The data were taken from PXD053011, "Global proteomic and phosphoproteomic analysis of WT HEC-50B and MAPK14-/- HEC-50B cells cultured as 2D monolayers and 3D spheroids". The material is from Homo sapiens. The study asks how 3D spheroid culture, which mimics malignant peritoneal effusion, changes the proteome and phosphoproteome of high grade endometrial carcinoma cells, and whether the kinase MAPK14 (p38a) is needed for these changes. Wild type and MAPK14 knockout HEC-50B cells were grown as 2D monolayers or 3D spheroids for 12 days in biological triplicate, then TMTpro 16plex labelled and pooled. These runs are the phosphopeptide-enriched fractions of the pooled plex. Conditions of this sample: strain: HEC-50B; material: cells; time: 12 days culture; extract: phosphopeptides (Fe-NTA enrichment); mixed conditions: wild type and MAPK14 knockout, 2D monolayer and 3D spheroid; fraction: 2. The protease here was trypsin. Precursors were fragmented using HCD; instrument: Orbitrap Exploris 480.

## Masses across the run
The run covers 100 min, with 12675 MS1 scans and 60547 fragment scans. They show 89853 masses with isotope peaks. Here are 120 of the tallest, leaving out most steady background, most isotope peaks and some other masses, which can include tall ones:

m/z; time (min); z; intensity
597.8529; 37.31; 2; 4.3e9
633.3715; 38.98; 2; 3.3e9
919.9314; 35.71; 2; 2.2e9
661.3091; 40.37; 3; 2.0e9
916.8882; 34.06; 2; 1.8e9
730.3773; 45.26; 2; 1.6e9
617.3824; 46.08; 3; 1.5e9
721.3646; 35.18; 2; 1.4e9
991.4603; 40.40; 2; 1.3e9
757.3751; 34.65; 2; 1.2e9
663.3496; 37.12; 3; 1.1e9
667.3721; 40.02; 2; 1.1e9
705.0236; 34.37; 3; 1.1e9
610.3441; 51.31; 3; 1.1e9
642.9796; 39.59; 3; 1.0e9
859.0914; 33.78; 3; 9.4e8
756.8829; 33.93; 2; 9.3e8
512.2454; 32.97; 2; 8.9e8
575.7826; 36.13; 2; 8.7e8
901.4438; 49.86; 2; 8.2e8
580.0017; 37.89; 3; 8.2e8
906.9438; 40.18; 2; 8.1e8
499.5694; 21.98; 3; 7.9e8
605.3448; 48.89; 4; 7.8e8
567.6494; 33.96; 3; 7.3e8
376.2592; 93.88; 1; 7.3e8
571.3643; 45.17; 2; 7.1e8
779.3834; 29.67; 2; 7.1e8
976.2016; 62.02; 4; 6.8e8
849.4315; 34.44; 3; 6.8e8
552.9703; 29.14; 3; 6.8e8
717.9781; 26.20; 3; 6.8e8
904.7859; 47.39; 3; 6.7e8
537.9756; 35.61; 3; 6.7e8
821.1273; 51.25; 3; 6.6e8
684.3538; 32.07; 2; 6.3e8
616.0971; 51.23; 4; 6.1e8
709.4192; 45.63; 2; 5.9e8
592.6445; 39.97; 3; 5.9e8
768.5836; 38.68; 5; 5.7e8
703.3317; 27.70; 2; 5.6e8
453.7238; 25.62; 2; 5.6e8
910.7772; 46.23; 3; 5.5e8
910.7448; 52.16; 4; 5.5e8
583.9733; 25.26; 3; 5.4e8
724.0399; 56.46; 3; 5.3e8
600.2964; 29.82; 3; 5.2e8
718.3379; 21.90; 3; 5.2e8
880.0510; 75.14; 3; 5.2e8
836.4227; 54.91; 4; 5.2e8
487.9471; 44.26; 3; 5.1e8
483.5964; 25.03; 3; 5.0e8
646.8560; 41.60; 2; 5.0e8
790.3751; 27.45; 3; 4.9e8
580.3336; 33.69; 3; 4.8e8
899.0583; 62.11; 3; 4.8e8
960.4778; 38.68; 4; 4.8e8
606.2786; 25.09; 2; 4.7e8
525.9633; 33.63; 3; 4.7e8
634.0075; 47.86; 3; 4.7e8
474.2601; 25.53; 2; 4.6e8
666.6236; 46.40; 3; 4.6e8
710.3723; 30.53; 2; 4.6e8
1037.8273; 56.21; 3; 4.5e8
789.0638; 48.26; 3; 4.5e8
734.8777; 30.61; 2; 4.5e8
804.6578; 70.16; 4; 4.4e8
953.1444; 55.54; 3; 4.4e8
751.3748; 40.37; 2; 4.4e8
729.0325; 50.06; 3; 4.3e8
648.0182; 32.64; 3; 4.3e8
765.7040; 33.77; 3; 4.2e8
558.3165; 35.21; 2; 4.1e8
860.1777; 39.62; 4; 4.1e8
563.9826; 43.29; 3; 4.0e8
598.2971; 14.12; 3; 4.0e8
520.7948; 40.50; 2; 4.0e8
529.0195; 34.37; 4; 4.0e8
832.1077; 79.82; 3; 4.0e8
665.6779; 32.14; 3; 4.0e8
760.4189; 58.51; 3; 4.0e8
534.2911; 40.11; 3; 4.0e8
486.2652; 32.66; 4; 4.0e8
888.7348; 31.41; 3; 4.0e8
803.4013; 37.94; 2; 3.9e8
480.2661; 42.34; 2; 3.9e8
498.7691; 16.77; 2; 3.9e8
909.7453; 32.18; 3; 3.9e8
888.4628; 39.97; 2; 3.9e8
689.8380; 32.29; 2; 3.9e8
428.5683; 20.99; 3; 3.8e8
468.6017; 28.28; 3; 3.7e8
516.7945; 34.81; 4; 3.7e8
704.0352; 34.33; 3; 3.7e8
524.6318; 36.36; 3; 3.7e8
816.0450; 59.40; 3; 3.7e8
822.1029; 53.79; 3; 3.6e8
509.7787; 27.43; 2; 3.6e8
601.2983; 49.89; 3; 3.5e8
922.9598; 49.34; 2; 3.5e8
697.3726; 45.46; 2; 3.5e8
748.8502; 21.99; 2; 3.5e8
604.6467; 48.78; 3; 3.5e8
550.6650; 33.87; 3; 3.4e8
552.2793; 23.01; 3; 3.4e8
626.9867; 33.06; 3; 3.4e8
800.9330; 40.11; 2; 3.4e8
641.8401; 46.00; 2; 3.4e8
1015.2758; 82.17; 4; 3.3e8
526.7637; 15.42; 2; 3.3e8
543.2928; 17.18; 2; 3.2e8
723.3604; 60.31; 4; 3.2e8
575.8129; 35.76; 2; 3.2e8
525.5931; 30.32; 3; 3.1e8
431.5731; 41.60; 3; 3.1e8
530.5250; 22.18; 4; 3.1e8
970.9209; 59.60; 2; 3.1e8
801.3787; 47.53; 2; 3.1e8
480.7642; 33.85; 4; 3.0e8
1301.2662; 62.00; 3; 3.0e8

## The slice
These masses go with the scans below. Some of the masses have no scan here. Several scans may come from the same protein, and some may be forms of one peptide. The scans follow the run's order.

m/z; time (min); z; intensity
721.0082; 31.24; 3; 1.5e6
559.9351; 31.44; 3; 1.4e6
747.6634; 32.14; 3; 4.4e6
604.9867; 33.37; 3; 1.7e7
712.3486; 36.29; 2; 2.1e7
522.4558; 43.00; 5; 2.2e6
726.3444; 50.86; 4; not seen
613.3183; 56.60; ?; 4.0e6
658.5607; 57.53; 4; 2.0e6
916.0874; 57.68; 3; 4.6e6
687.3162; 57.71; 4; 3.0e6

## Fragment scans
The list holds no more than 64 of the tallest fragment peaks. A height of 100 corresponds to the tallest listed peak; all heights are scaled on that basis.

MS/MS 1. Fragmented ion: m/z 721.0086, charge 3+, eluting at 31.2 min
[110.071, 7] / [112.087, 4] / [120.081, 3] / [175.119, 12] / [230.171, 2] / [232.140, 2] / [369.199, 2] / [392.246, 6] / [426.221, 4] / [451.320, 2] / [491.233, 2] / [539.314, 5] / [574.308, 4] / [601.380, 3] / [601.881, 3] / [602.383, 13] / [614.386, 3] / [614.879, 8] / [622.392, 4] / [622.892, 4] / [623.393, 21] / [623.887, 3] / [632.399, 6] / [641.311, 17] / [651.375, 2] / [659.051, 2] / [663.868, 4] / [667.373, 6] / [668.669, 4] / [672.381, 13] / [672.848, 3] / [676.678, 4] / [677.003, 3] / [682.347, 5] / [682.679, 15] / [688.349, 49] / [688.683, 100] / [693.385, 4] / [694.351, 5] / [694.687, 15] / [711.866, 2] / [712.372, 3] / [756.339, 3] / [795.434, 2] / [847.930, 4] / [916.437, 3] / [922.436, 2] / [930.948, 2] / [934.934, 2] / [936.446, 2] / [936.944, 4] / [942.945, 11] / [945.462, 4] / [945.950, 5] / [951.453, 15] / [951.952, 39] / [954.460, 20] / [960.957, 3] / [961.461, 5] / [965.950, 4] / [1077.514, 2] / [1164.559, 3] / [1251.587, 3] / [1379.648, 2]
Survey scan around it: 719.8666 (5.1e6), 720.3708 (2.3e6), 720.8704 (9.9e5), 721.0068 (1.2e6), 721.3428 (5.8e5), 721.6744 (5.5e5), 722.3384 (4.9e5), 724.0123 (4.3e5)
Fragment ions: y1 +R = 175.119, y2 +G = 232.140, y3 +H = 369.199, y4 +G = 426.221, y6 +SQ = 641.311, y7 +D = 756.339, b1 +[TMTpro]-S = 392.246, b2 +F = 539.314, b3 +Q = 667.373, b4 +Q = 795.434, y9-H3PO4++ = 491.233, b10-H3PO4++ = 711.866, b13-H3PO4++ = 847.930, parent-H3PO4+++ = 688.349, H immonium = 110.071, R-NH3 immonium = 112.087, F immonium = 120.081, parent-H3PO4+++ M+1 = 688.683, b10-H3PO4++ M+1 = 712.372
First choice: [TMTpro]-SFQQSSLS[Phospho]RDSQGHGR - 65%; alternatively [TMTpro]-SFQQS[Phospho]SLSRDSQGHGR - 25%; alternatively [TMTpro]-SFQQSS[Phospho]LSRDSQGHGR - 10%
The peaks do not settle the modification site.
From: Matrin-3 (MATR3, P43243)

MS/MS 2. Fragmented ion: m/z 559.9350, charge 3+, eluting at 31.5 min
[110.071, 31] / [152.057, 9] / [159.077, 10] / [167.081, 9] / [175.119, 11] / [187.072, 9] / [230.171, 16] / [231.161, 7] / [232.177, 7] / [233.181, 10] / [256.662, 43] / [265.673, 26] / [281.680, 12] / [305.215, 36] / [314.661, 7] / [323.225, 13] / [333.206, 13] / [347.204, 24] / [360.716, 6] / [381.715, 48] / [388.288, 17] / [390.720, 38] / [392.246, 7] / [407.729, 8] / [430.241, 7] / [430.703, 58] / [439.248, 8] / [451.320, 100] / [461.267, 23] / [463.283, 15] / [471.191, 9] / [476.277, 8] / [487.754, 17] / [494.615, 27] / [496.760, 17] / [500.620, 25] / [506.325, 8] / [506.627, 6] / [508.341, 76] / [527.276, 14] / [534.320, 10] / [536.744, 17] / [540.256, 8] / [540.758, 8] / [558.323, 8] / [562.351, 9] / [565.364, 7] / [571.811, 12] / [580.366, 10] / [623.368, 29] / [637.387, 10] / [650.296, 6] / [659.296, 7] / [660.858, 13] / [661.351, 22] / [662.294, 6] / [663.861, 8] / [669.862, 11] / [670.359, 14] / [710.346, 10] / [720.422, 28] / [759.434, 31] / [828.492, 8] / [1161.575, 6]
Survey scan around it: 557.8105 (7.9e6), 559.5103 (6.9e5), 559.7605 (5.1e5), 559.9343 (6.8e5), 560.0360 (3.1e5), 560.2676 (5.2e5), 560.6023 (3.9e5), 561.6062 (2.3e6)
Fragment ions: y1 +K[TMTpro] = 451.320, y2 +G = 508.341, y3 +D = 623.368, y4 +P = 720.422, y4++ = 360.716, b1++ +[TMTpro]-R = 231.161, b2++ +S[Phospho] = 314.661, b2-H3PO4++ = 265.673, b3-H3PO4++ = 347.204, b4-H3PO4++ = 430.703, b6-H3PO4++ = 536.744, parent-H3PO4+++ = 527.276, intact tag = 305.215
First choice: [TMTpro]-RS[Phospho]YS[Phospho]PDGK[TMTpro] - 98%
From: Matrin-3 (MATR3, P43243)

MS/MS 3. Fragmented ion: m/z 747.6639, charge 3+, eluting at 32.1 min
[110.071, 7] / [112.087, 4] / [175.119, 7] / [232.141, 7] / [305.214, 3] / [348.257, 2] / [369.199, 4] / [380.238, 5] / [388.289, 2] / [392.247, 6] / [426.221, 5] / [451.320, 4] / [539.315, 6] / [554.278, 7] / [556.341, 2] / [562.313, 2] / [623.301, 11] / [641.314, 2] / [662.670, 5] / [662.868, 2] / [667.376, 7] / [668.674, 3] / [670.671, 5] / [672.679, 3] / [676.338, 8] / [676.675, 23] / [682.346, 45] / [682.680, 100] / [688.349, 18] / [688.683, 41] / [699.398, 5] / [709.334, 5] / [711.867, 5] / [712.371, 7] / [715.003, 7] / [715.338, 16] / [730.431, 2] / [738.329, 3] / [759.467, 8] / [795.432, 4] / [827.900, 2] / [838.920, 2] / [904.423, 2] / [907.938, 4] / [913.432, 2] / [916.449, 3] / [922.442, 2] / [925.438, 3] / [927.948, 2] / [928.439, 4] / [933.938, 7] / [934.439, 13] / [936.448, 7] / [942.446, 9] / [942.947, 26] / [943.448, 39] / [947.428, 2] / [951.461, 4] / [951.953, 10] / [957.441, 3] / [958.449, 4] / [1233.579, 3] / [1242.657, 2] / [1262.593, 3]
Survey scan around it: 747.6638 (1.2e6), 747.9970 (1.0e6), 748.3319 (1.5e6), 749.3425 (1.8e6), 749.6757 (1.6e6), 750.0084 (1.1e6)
Fragment ions: y1 +R = 175.119, y2 +G = 232.141, y3 +H = 369.199, y4 +G = 426.221, y5 +Q = 554.278, b1 +[TMTpro]-S = 392.247, b2 +F = 539.315, b3 +Q = 667.376, b4 +Q = 795.432, y6-H3PO4 = 623.301, y7-H3PO4 = 738.329, b10-H3PO4++ = 711.867, parent-H3PO4+++ = 715.003, H immonium = 110.071, R-NH3 immonium = 112.087, intact tag = 305.214, b10-H3PO4++ M+1 = 712.371, parent-H3PO4+++ M+1 = 715.338
First choice: [TMTpro]-SFQQS[Phospho]SLSRDS[Phospho]QGHGR - 50%; alternatively [TMTpro]-SFQQSS[Phospho]LSRDS[Phospho]QGHGR - 20%; alternatively [TMTpro]-SFQQSSLS[Phospho]RDS[Phospho]QGHGR - 15%; alternatively [TMTpro]-SFQQS[Phospho]S[Phospho]LSRDSQGHGR - 5%
The peaks do not settle the modification site.
From: Matrin-3 (MATR3, P43243)

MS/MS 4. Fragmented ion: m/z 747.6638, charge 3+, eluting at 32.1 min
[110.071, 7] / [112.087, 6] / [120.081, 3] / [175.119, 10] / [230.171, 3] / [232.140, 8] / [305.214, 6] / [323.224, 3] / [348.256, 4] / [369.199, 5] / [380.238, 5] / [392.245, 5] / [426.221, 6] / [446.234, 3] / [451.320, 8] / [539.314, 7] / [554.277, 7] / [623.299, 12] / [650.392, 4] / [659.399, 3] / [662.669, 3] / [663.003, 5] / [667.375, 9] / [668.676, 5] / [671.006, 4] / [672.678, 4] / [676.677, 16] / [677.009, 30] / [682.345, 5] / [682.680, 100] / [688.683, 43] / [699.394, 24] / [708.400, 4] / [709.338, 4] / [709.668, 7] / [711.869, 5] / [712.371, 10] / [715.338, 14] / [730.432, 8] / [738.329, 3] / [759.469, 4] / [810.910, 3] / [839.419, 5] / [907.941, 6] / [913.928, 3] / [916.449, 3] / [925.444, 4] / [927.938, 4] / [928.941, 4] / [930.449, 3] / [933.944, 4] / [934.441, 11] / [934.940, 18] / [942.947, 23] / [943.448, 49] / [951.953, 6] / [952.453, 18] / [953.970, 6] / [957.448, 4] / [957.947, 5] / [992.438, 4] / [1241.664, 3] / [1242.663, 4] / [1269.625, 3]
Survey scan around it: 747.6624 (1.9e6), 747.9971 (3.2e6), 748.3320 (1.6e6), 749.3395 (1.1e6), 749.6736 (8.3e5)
Fragment ions: y1 +R = 175.119, y2 +G = 232.140, y3 +H = 369.199, y4 +G = 426.221, y5 +Q = 554.277, b1 +[TMTpro]-S = 392.245, b2 +F = 539.314, b3 +Q = 667.375, y6-H3PO4 = 623.299, y7-H3PO4 = 738.329, b10-H3PO4++ = 711.869, H immonium = 110.071, R-NH3 immonium = 112.087, F immonium = 120.081, intact tag = 305.214
First choice: [TMTpro]-SFQQS[Phospho]SLSRDS[Phospho]QGHGR - 50%; alternatively [TMTpro]-SFQQSS[Phospho]LSRDS[Phospho]QGHGR - 25%; alternatively [TMTpro]-SFQQSSLS[Phospho]RDS[Phospho]QGHGR - 15%
The peaks do not settle the modification site.
From: Matrin-3 (MATR3, P43243)

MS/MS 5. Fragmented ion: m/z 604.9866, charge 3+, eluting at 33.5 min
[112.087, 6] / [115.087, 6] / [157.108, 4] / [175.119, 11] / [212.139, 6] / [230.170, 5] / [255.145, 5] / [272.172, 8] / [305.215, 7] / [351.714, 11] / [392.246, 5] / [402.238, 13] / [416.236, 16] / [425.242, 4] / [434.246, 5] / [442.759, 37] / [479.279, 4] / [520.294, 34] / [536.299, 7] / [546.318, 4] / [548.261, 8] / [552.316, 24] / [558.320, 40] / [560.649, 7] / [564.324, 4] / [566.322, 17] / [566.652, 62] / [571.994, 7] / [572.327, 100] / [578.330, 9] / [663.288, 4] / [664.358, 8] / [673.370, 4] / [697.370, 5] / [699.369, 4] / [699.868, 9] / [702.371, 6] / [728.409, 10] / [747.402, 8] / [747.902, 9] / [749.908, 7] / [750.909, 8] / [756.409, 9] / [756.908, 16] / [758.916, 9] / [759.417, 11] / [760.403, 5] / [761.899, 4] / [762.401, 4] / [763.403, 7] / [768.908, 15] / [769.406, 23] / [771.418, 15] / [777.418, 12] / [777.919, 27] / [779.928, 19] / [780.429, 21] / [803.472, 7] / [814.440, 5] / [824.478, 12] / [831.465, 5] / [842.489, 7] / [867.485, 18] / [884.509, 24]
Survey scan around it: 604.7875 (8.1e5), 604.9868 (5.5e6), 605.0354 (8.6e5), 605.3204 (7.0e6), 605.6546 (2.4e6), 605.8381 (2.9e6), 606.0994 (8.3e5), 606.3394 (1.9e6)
Fragment ions: y1 +R = 175.119, y2 +P = 272.172, y7 = 884.509, y7++ = 442.759, b1 +[TMTpro]-S = 392.246, y1-H2O = 157.108, y2-NH3 = 255.145, y7-NH3 = 867.485, y7-NH3++ = 434.246, b3-H3PO4 = 546.318, b4-H3PO4++ = 351.714, b5-H3PO4 = 831.465, b5-H3PO4++ = 416.236, parent-H3PO4+++ = 572.327, R-NH3 immonium = 112.087, intact tag = 305.215
First choice: [TMTpro]-SAT[Phospho]REPPYRVPR - 85%; alternatively [TMTpro]-S[Phospho]ATREPPYRVPR - 15%
The peaks do not settle the modification site.
From: Matrin-3 (MATR3, P43243)

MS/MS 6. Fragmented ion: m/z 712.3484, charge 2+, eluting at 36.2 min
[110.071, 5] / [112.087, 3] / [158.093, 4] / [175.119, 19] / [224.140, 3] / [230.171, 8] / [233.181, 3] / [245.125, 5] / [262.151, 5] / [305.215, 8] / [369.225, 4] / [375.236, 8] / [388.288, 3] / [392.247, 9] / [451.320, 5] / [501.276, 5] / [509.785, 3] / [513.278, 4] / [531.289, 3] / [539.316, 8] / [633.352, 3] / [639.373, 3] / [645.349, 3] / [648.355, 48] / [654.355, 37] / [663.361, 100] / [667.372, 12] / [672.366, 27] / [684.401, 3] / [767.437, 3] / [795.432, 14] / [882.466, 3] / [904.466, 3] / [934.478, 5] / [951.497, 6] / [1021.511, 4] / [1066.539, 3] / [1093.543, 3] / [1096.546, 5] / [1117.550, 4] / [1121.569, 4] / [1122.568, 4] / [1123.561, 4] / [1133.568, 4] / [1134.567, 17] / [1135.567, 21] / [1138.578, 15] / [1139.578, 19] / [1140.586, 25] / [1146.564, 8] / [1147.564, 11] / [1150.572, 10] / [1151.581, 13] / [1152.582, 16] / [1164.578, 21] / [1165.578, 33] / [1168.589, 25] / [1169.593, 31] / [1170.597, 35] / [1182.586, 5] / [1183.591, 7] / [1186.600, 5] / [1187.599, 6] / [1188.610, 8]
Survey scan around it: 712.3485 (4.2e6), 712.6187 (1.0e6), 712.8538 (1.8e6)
Fragment ions: y1 +R = 175.119, y2 +S = 262.151, y3 +L = 375.236, b1 +[TMTpro]-S = 392.247, b2 +F = 539.316, b3 +Q = 667.372, b4 +Q = 795.432, b5 +S = 882.466, y1-NH3 = 158.093, y2-NH3 = 245.125, y5-H3PO4 = 531.289, y8-H3PO4 = 934.478, a3 = 639.373, a4 = 767.437, parent-H3PO4++ = 663.361, R-NH3 immonium = 112.087, intact tag = 305.215
First choice: [TMTpro]-SFQQSS[Phospho]LSR - 95%
From: Matrin-3 (MATR3, P43243)

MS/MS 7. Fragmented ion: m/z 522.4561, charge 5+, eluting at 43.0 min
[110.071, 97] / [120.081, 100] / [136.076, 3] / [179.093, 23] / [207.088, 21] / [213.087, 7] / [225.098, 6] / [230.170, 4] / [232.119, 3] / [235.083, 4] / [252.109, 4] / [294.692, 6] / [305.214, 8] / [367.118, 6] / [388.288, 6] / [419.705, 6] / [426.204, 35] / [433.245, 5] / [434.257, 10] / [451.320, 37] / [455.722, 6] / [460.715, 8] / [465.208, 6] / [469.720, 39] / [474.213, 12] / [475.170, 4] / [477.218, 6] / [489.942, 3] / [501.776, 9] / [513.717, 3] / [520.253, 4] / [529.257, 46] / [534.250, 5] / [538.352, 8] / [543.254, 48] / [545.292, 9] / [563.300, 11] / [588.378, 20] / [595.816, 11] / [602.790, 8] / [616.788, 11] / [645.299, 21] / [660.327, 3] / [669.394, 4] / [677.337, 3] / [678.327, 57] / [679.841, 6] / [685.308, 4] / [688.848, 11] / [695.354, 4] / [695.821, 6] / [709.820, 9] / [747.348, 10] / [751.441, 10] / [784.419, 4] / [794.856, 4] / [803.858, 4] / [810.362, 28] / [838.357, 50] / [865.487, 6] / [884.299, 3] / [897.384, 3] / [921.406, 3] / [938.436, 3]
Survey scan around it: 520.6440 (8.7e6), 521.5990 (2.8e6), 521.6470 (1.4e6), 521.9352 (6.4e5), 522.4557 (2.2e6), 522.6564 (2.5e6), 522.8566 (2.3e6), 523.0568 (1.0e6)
Fragment ions: y1 +K[TMTpro] = 451.320, y2 +H = 588.378, y2++ = 294.692, y3 +Y = 751.441, y4 +N = 865.487, y4++ = 433.245, y5++ +H = 501.776, y6++ +S = 545.292, y7++ +T = 595.816, y9++ +GE = 688.848, b4++ = 426.204, b5 +S = 938.436, b5++ = 469.720, b6++ +F = 543.254, b7++ +F = 616.788, b8++ +G = 645.299, b9++ +E = 709.820, b11++ +TS = 803.858, y9-H2O++ = 679.841, b5-NH3 = 921.406, b5-H2O++ = 460.715, b6-H2O++ = 534.250, b11-H2O++ = 794.856, int SH-H2O = 207.088, int SH = 225.098, int HN = 252.109, H immonium = 110.071, F immonium = 120.081, Y immonium = 136.076, intact tag = 305.214
First choice: [TMTpro]-C[Carbamidomethyl]RDDSFFGETSHNYHK[TMTpro] - 99%
From: Matrin-3 (MATR3, P43243)

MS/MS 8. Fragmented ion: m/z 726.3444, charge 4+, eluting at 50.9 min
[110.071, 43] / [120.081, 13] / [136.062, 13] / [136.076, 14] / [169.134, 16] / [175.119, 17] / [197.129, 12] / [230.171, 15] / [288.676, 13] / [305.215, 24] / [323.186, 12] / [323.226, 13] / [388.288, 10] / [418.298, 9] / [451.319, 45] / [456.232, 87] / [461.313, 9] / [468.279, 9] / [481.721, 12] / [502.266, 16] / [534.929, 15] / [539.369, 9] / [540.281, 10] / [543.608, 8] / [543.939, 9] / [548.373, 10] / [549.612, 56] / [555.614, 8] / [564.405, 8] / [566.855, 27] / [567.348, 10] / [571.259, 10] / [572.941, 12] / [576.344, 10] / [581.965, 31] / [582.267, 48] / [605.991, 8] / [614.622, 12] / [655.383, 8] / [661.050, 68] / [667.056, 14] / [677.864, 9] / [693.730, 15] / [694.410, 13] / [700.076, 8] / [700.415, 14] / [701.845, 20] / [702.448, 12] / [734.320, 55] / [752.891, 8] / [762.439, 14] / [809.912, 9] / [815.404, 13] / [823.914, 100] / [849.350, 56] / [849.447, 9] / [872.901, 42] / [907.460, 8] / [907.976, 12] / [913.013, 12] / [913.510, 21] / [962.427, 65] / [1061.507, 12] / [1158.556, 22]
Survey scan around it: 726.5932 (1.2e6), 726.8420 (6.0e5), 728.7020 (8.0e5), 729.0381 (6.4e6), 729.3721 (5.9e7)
Fragment ions: y1 +R = 175.119, y4 +HGS = 456.232, y5 +D = 571.259, y6 +Y = 734.320, y7 +D = 849.350, y8 +L = 962.427, y8++ = 481.721, y9 +V = 1061.507, y10 +P = 1158.556, b1 +[TMTpro]-R = 461.313, b2 +D = 576.344, b2++ = 288.676, b12++ = 872.901, b12+++ = 582.267, b13+++ +P = 614.622, b3-H3PO4++ = 323.186, b5-H3PO4 = 907.460, b12-H3PO4++ = 823.914, parent-H3PO4++++ = 701.845, int PV-CO = 169.134, int PV = 197.129, H immonium = 110.071, F immonium = 120.081, Y immonium = 136.076, intact tag = 305.215
First choice: [TMTpro]-RDS[Phospho]FDDRGPSLNPVLDYDHGSR - 98%
From: Matrin-3 (MATR3, P43243)

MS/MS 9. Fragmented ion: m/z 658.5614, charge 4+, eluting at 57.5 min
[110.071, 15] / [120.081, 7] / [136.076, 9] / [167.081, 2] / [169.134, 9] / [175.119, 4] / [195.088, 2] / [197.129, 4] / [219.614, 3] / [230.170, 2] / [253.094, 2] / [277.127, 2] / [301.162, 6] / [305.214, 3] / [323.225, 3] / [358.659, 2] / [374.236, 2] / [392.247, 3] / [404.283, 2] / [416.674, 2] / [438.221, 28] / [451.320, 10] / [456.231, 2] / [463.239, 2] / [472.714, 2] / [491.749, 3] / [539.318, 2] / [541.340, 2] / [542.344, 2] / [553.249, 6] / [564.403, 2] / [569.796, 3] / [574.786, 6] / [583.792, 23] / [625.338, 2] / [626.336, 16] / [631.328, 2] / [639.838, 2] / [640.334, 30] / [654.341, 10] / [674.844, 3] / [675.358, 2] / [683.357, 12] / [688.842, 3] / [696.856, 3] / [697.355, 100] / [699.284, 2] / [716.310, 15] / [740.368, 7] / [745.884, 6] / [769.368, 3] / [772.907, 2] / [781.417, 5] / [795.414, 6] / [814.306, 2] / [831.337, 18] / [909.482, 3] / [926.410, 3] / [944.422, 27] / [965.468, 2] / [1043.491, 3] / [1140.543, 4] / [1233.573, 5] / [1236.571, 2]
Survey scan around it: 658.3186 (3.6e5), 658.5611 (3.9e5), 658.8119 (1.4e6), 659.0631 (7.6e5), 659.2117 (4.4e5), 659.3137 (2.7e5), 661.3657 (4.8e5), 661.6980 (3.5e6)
Fragment ions: y1 +R = 175.119, b1 +[TMTpro]-S = 392.247, b2 +F = 539.318, b3 +D = 654.341, b4 +D = 769.368, b5++ +R = 463.239, b6++ +G = 491.749, b8++ +PS = 583.792, b9++ +L = 640.334, b10++ +N = 697.355, b11++ +P = 745.884, b12++ +V = 795.414, y3-H3PO4 = 301.162, y4-H3PO4 = 438.221, y4-H3PO4++ = 219.614, y5-H3PO4 = 553.249, y5-H3PO4++ = 277.127, y6-H3PO4 = 716.310, y6-H3PO4++ = 358.659, y7-H3PO4 = 831.337, y8-H3PO4 = 944.422, y8-H3PO4++ = 472.714, y9-H3PO4 = 1043.491, y10-H3PO4 = 1140.543, b6-NH3 = 965.468, b8-H2O++ = 574.786, b9-H2O++ = 631.328, b10-NH3++ = 688.842, int PV-CO = 169.134, int HG = 195.088, int PV = 197.129, int DH = 253.094, H immonium = 110.071, F immonium = 120.081, Y immonium = 136.076, intact tag = 305.214
First choice: [TMTpro]-SFDDRGPSLNPVLDYDHGS[Phospho]R - 99%
From: Matrin-3 (MATR3, P43243)

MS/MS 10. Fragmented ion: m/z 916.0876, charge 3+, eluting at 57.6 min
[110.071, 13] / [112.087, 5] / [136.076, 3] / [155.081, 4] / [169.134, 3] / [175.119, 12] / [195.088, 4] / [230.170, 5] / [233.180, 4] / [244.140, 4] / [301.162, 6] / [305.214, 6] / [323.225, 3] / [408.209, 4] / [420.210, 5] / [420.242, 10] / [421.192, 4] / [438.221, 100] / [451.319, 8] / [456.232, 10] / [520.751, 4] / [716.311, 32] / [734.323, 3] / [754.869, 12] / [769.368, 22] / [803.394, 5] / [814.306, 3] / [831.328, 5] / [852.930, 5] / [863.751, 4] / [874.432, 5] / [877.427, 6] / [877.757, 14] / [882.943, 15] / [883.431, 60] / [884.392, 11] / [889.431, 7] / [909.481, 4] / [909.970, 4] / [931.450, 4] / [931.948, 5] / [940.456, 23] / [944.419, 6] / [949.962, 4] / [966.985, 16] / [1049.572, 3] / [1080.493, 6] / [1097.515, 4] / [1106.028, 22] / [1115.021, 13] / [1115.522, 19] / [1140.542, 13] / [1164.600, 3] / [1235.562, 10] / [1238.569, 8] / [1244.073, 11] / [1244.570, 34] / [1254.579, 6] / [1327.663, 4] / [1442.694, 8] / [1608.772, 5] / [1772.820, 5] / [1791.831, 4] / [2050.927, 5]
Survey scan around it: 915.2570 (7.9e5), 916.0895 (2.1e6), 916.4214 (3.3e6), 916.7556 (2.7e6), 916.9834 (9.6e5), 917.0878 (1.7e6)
Against scan 9, this peptide measures about 115.02 Da heavier. Recurring here: that scan's y1. Moved by the same mass, divided by the ion's charge: that scan's b3 to 769.368 (b4 here), b4 to 884.392 (b5 here), b5++ to 520.751 (b6++ here), b10++ to 754.869 (b11++ here), b11++ to 803.394 (b12++ here).
Fragment ions: y1 +R = 175.119, b1 +[TMTpro]-D = 420.242, b4 +SFD = 769.368, b5 +D = 884.392, b6++ +R = 520.751, b7 +G = 1097.515, b11++ = 754.869, b12++ +P = 803.394, b13++ +V = 852.930, b14++ +L = 909.481, b15++ +D = 966.985, b17++ +YD = 1106.028, y2-H3PO4 = 244.140, y3-H3PO4 = 301.162, y4-H3PO4 = 438.221, y6-H3PO4 = 716.311, y8-H3PO4 = 944.419, y10-H3PO4 = 1140.542, y11-H3PO4 = 1254.579, y15-H3PO4 = 1608.772, y16-H3PO4++ = 882.943, y17-H3PO4++ = 940.456, y20-H3PO4++ = 1115.021, b7-NH3 = 1080.493, parent-H3PO4+++ = 883.431, int GP = 155.081, int HG = 195.088, H immonium = 110.071, R-NH3 immonium = 112.087, Y immonium = 136.076, intact tag = 305.214, y20-H3PO4++ M+1 = 1115.522
First choice: [TMTpro]-DSFDDRGPSLNPVLDYDHGS[Phospho]R - 99%
From: Matrin-3 (MATR3, P43243)

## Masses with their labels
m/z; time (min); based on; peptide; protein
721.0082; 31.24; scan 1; [TMTpro]-SFQQSSLS[Phospho]RDSQGHGR (site uncertain); MATR3
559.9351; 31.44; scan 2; [TMTpro]-RS[Phospho]YS[Phospho]PDGK[TMTpro]; MATR3
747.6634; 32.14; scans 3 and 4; [TMTpro]-SFQQS[Phospho]SLSRDS[Phospho]QGHGR (site uncertain); MATR3
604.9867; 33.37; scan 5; [TMTpro]-SAT[Phospho]REPPYRVPR (site uncertain); MATR3
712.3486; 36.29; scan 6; [TMTpro]-SFQQSS[Phospho]LSR; MATR3
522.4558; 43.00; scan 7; [TMTpro]-C[Carbamidomethyl]RDDSFFGETSHNYHK[TMTpro]; MATR3
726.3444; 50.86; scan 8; [TMTpro]-RDS[Phospho]FDDRGPSLNPVLDYDHGSR; MATR3
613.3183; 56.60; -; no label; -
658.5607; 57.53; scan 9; [TMTpro]-SFDDRGPSLNPVLDYDHGS[Phospho]R; MATR3
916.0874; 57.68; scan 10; [TMTpro]-DSFDDRGPSLNPVLDYDHGS[Phospho]R; MATR3
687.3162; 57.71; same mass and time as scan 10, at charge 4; [TMTpro]-DSFDDRGPSLNPVLDYDHGS[Phospho]R; MATR3

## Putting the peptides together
- Scans 1, 2, 3, 4, 5, 6, 7, 8, 9 and 10: 8 peptides of Matrin-3 (MATR3, P43243). These scans cover residues 4-19, 164-175, 186-207, 230-245 and 595-602 of its 847 residues.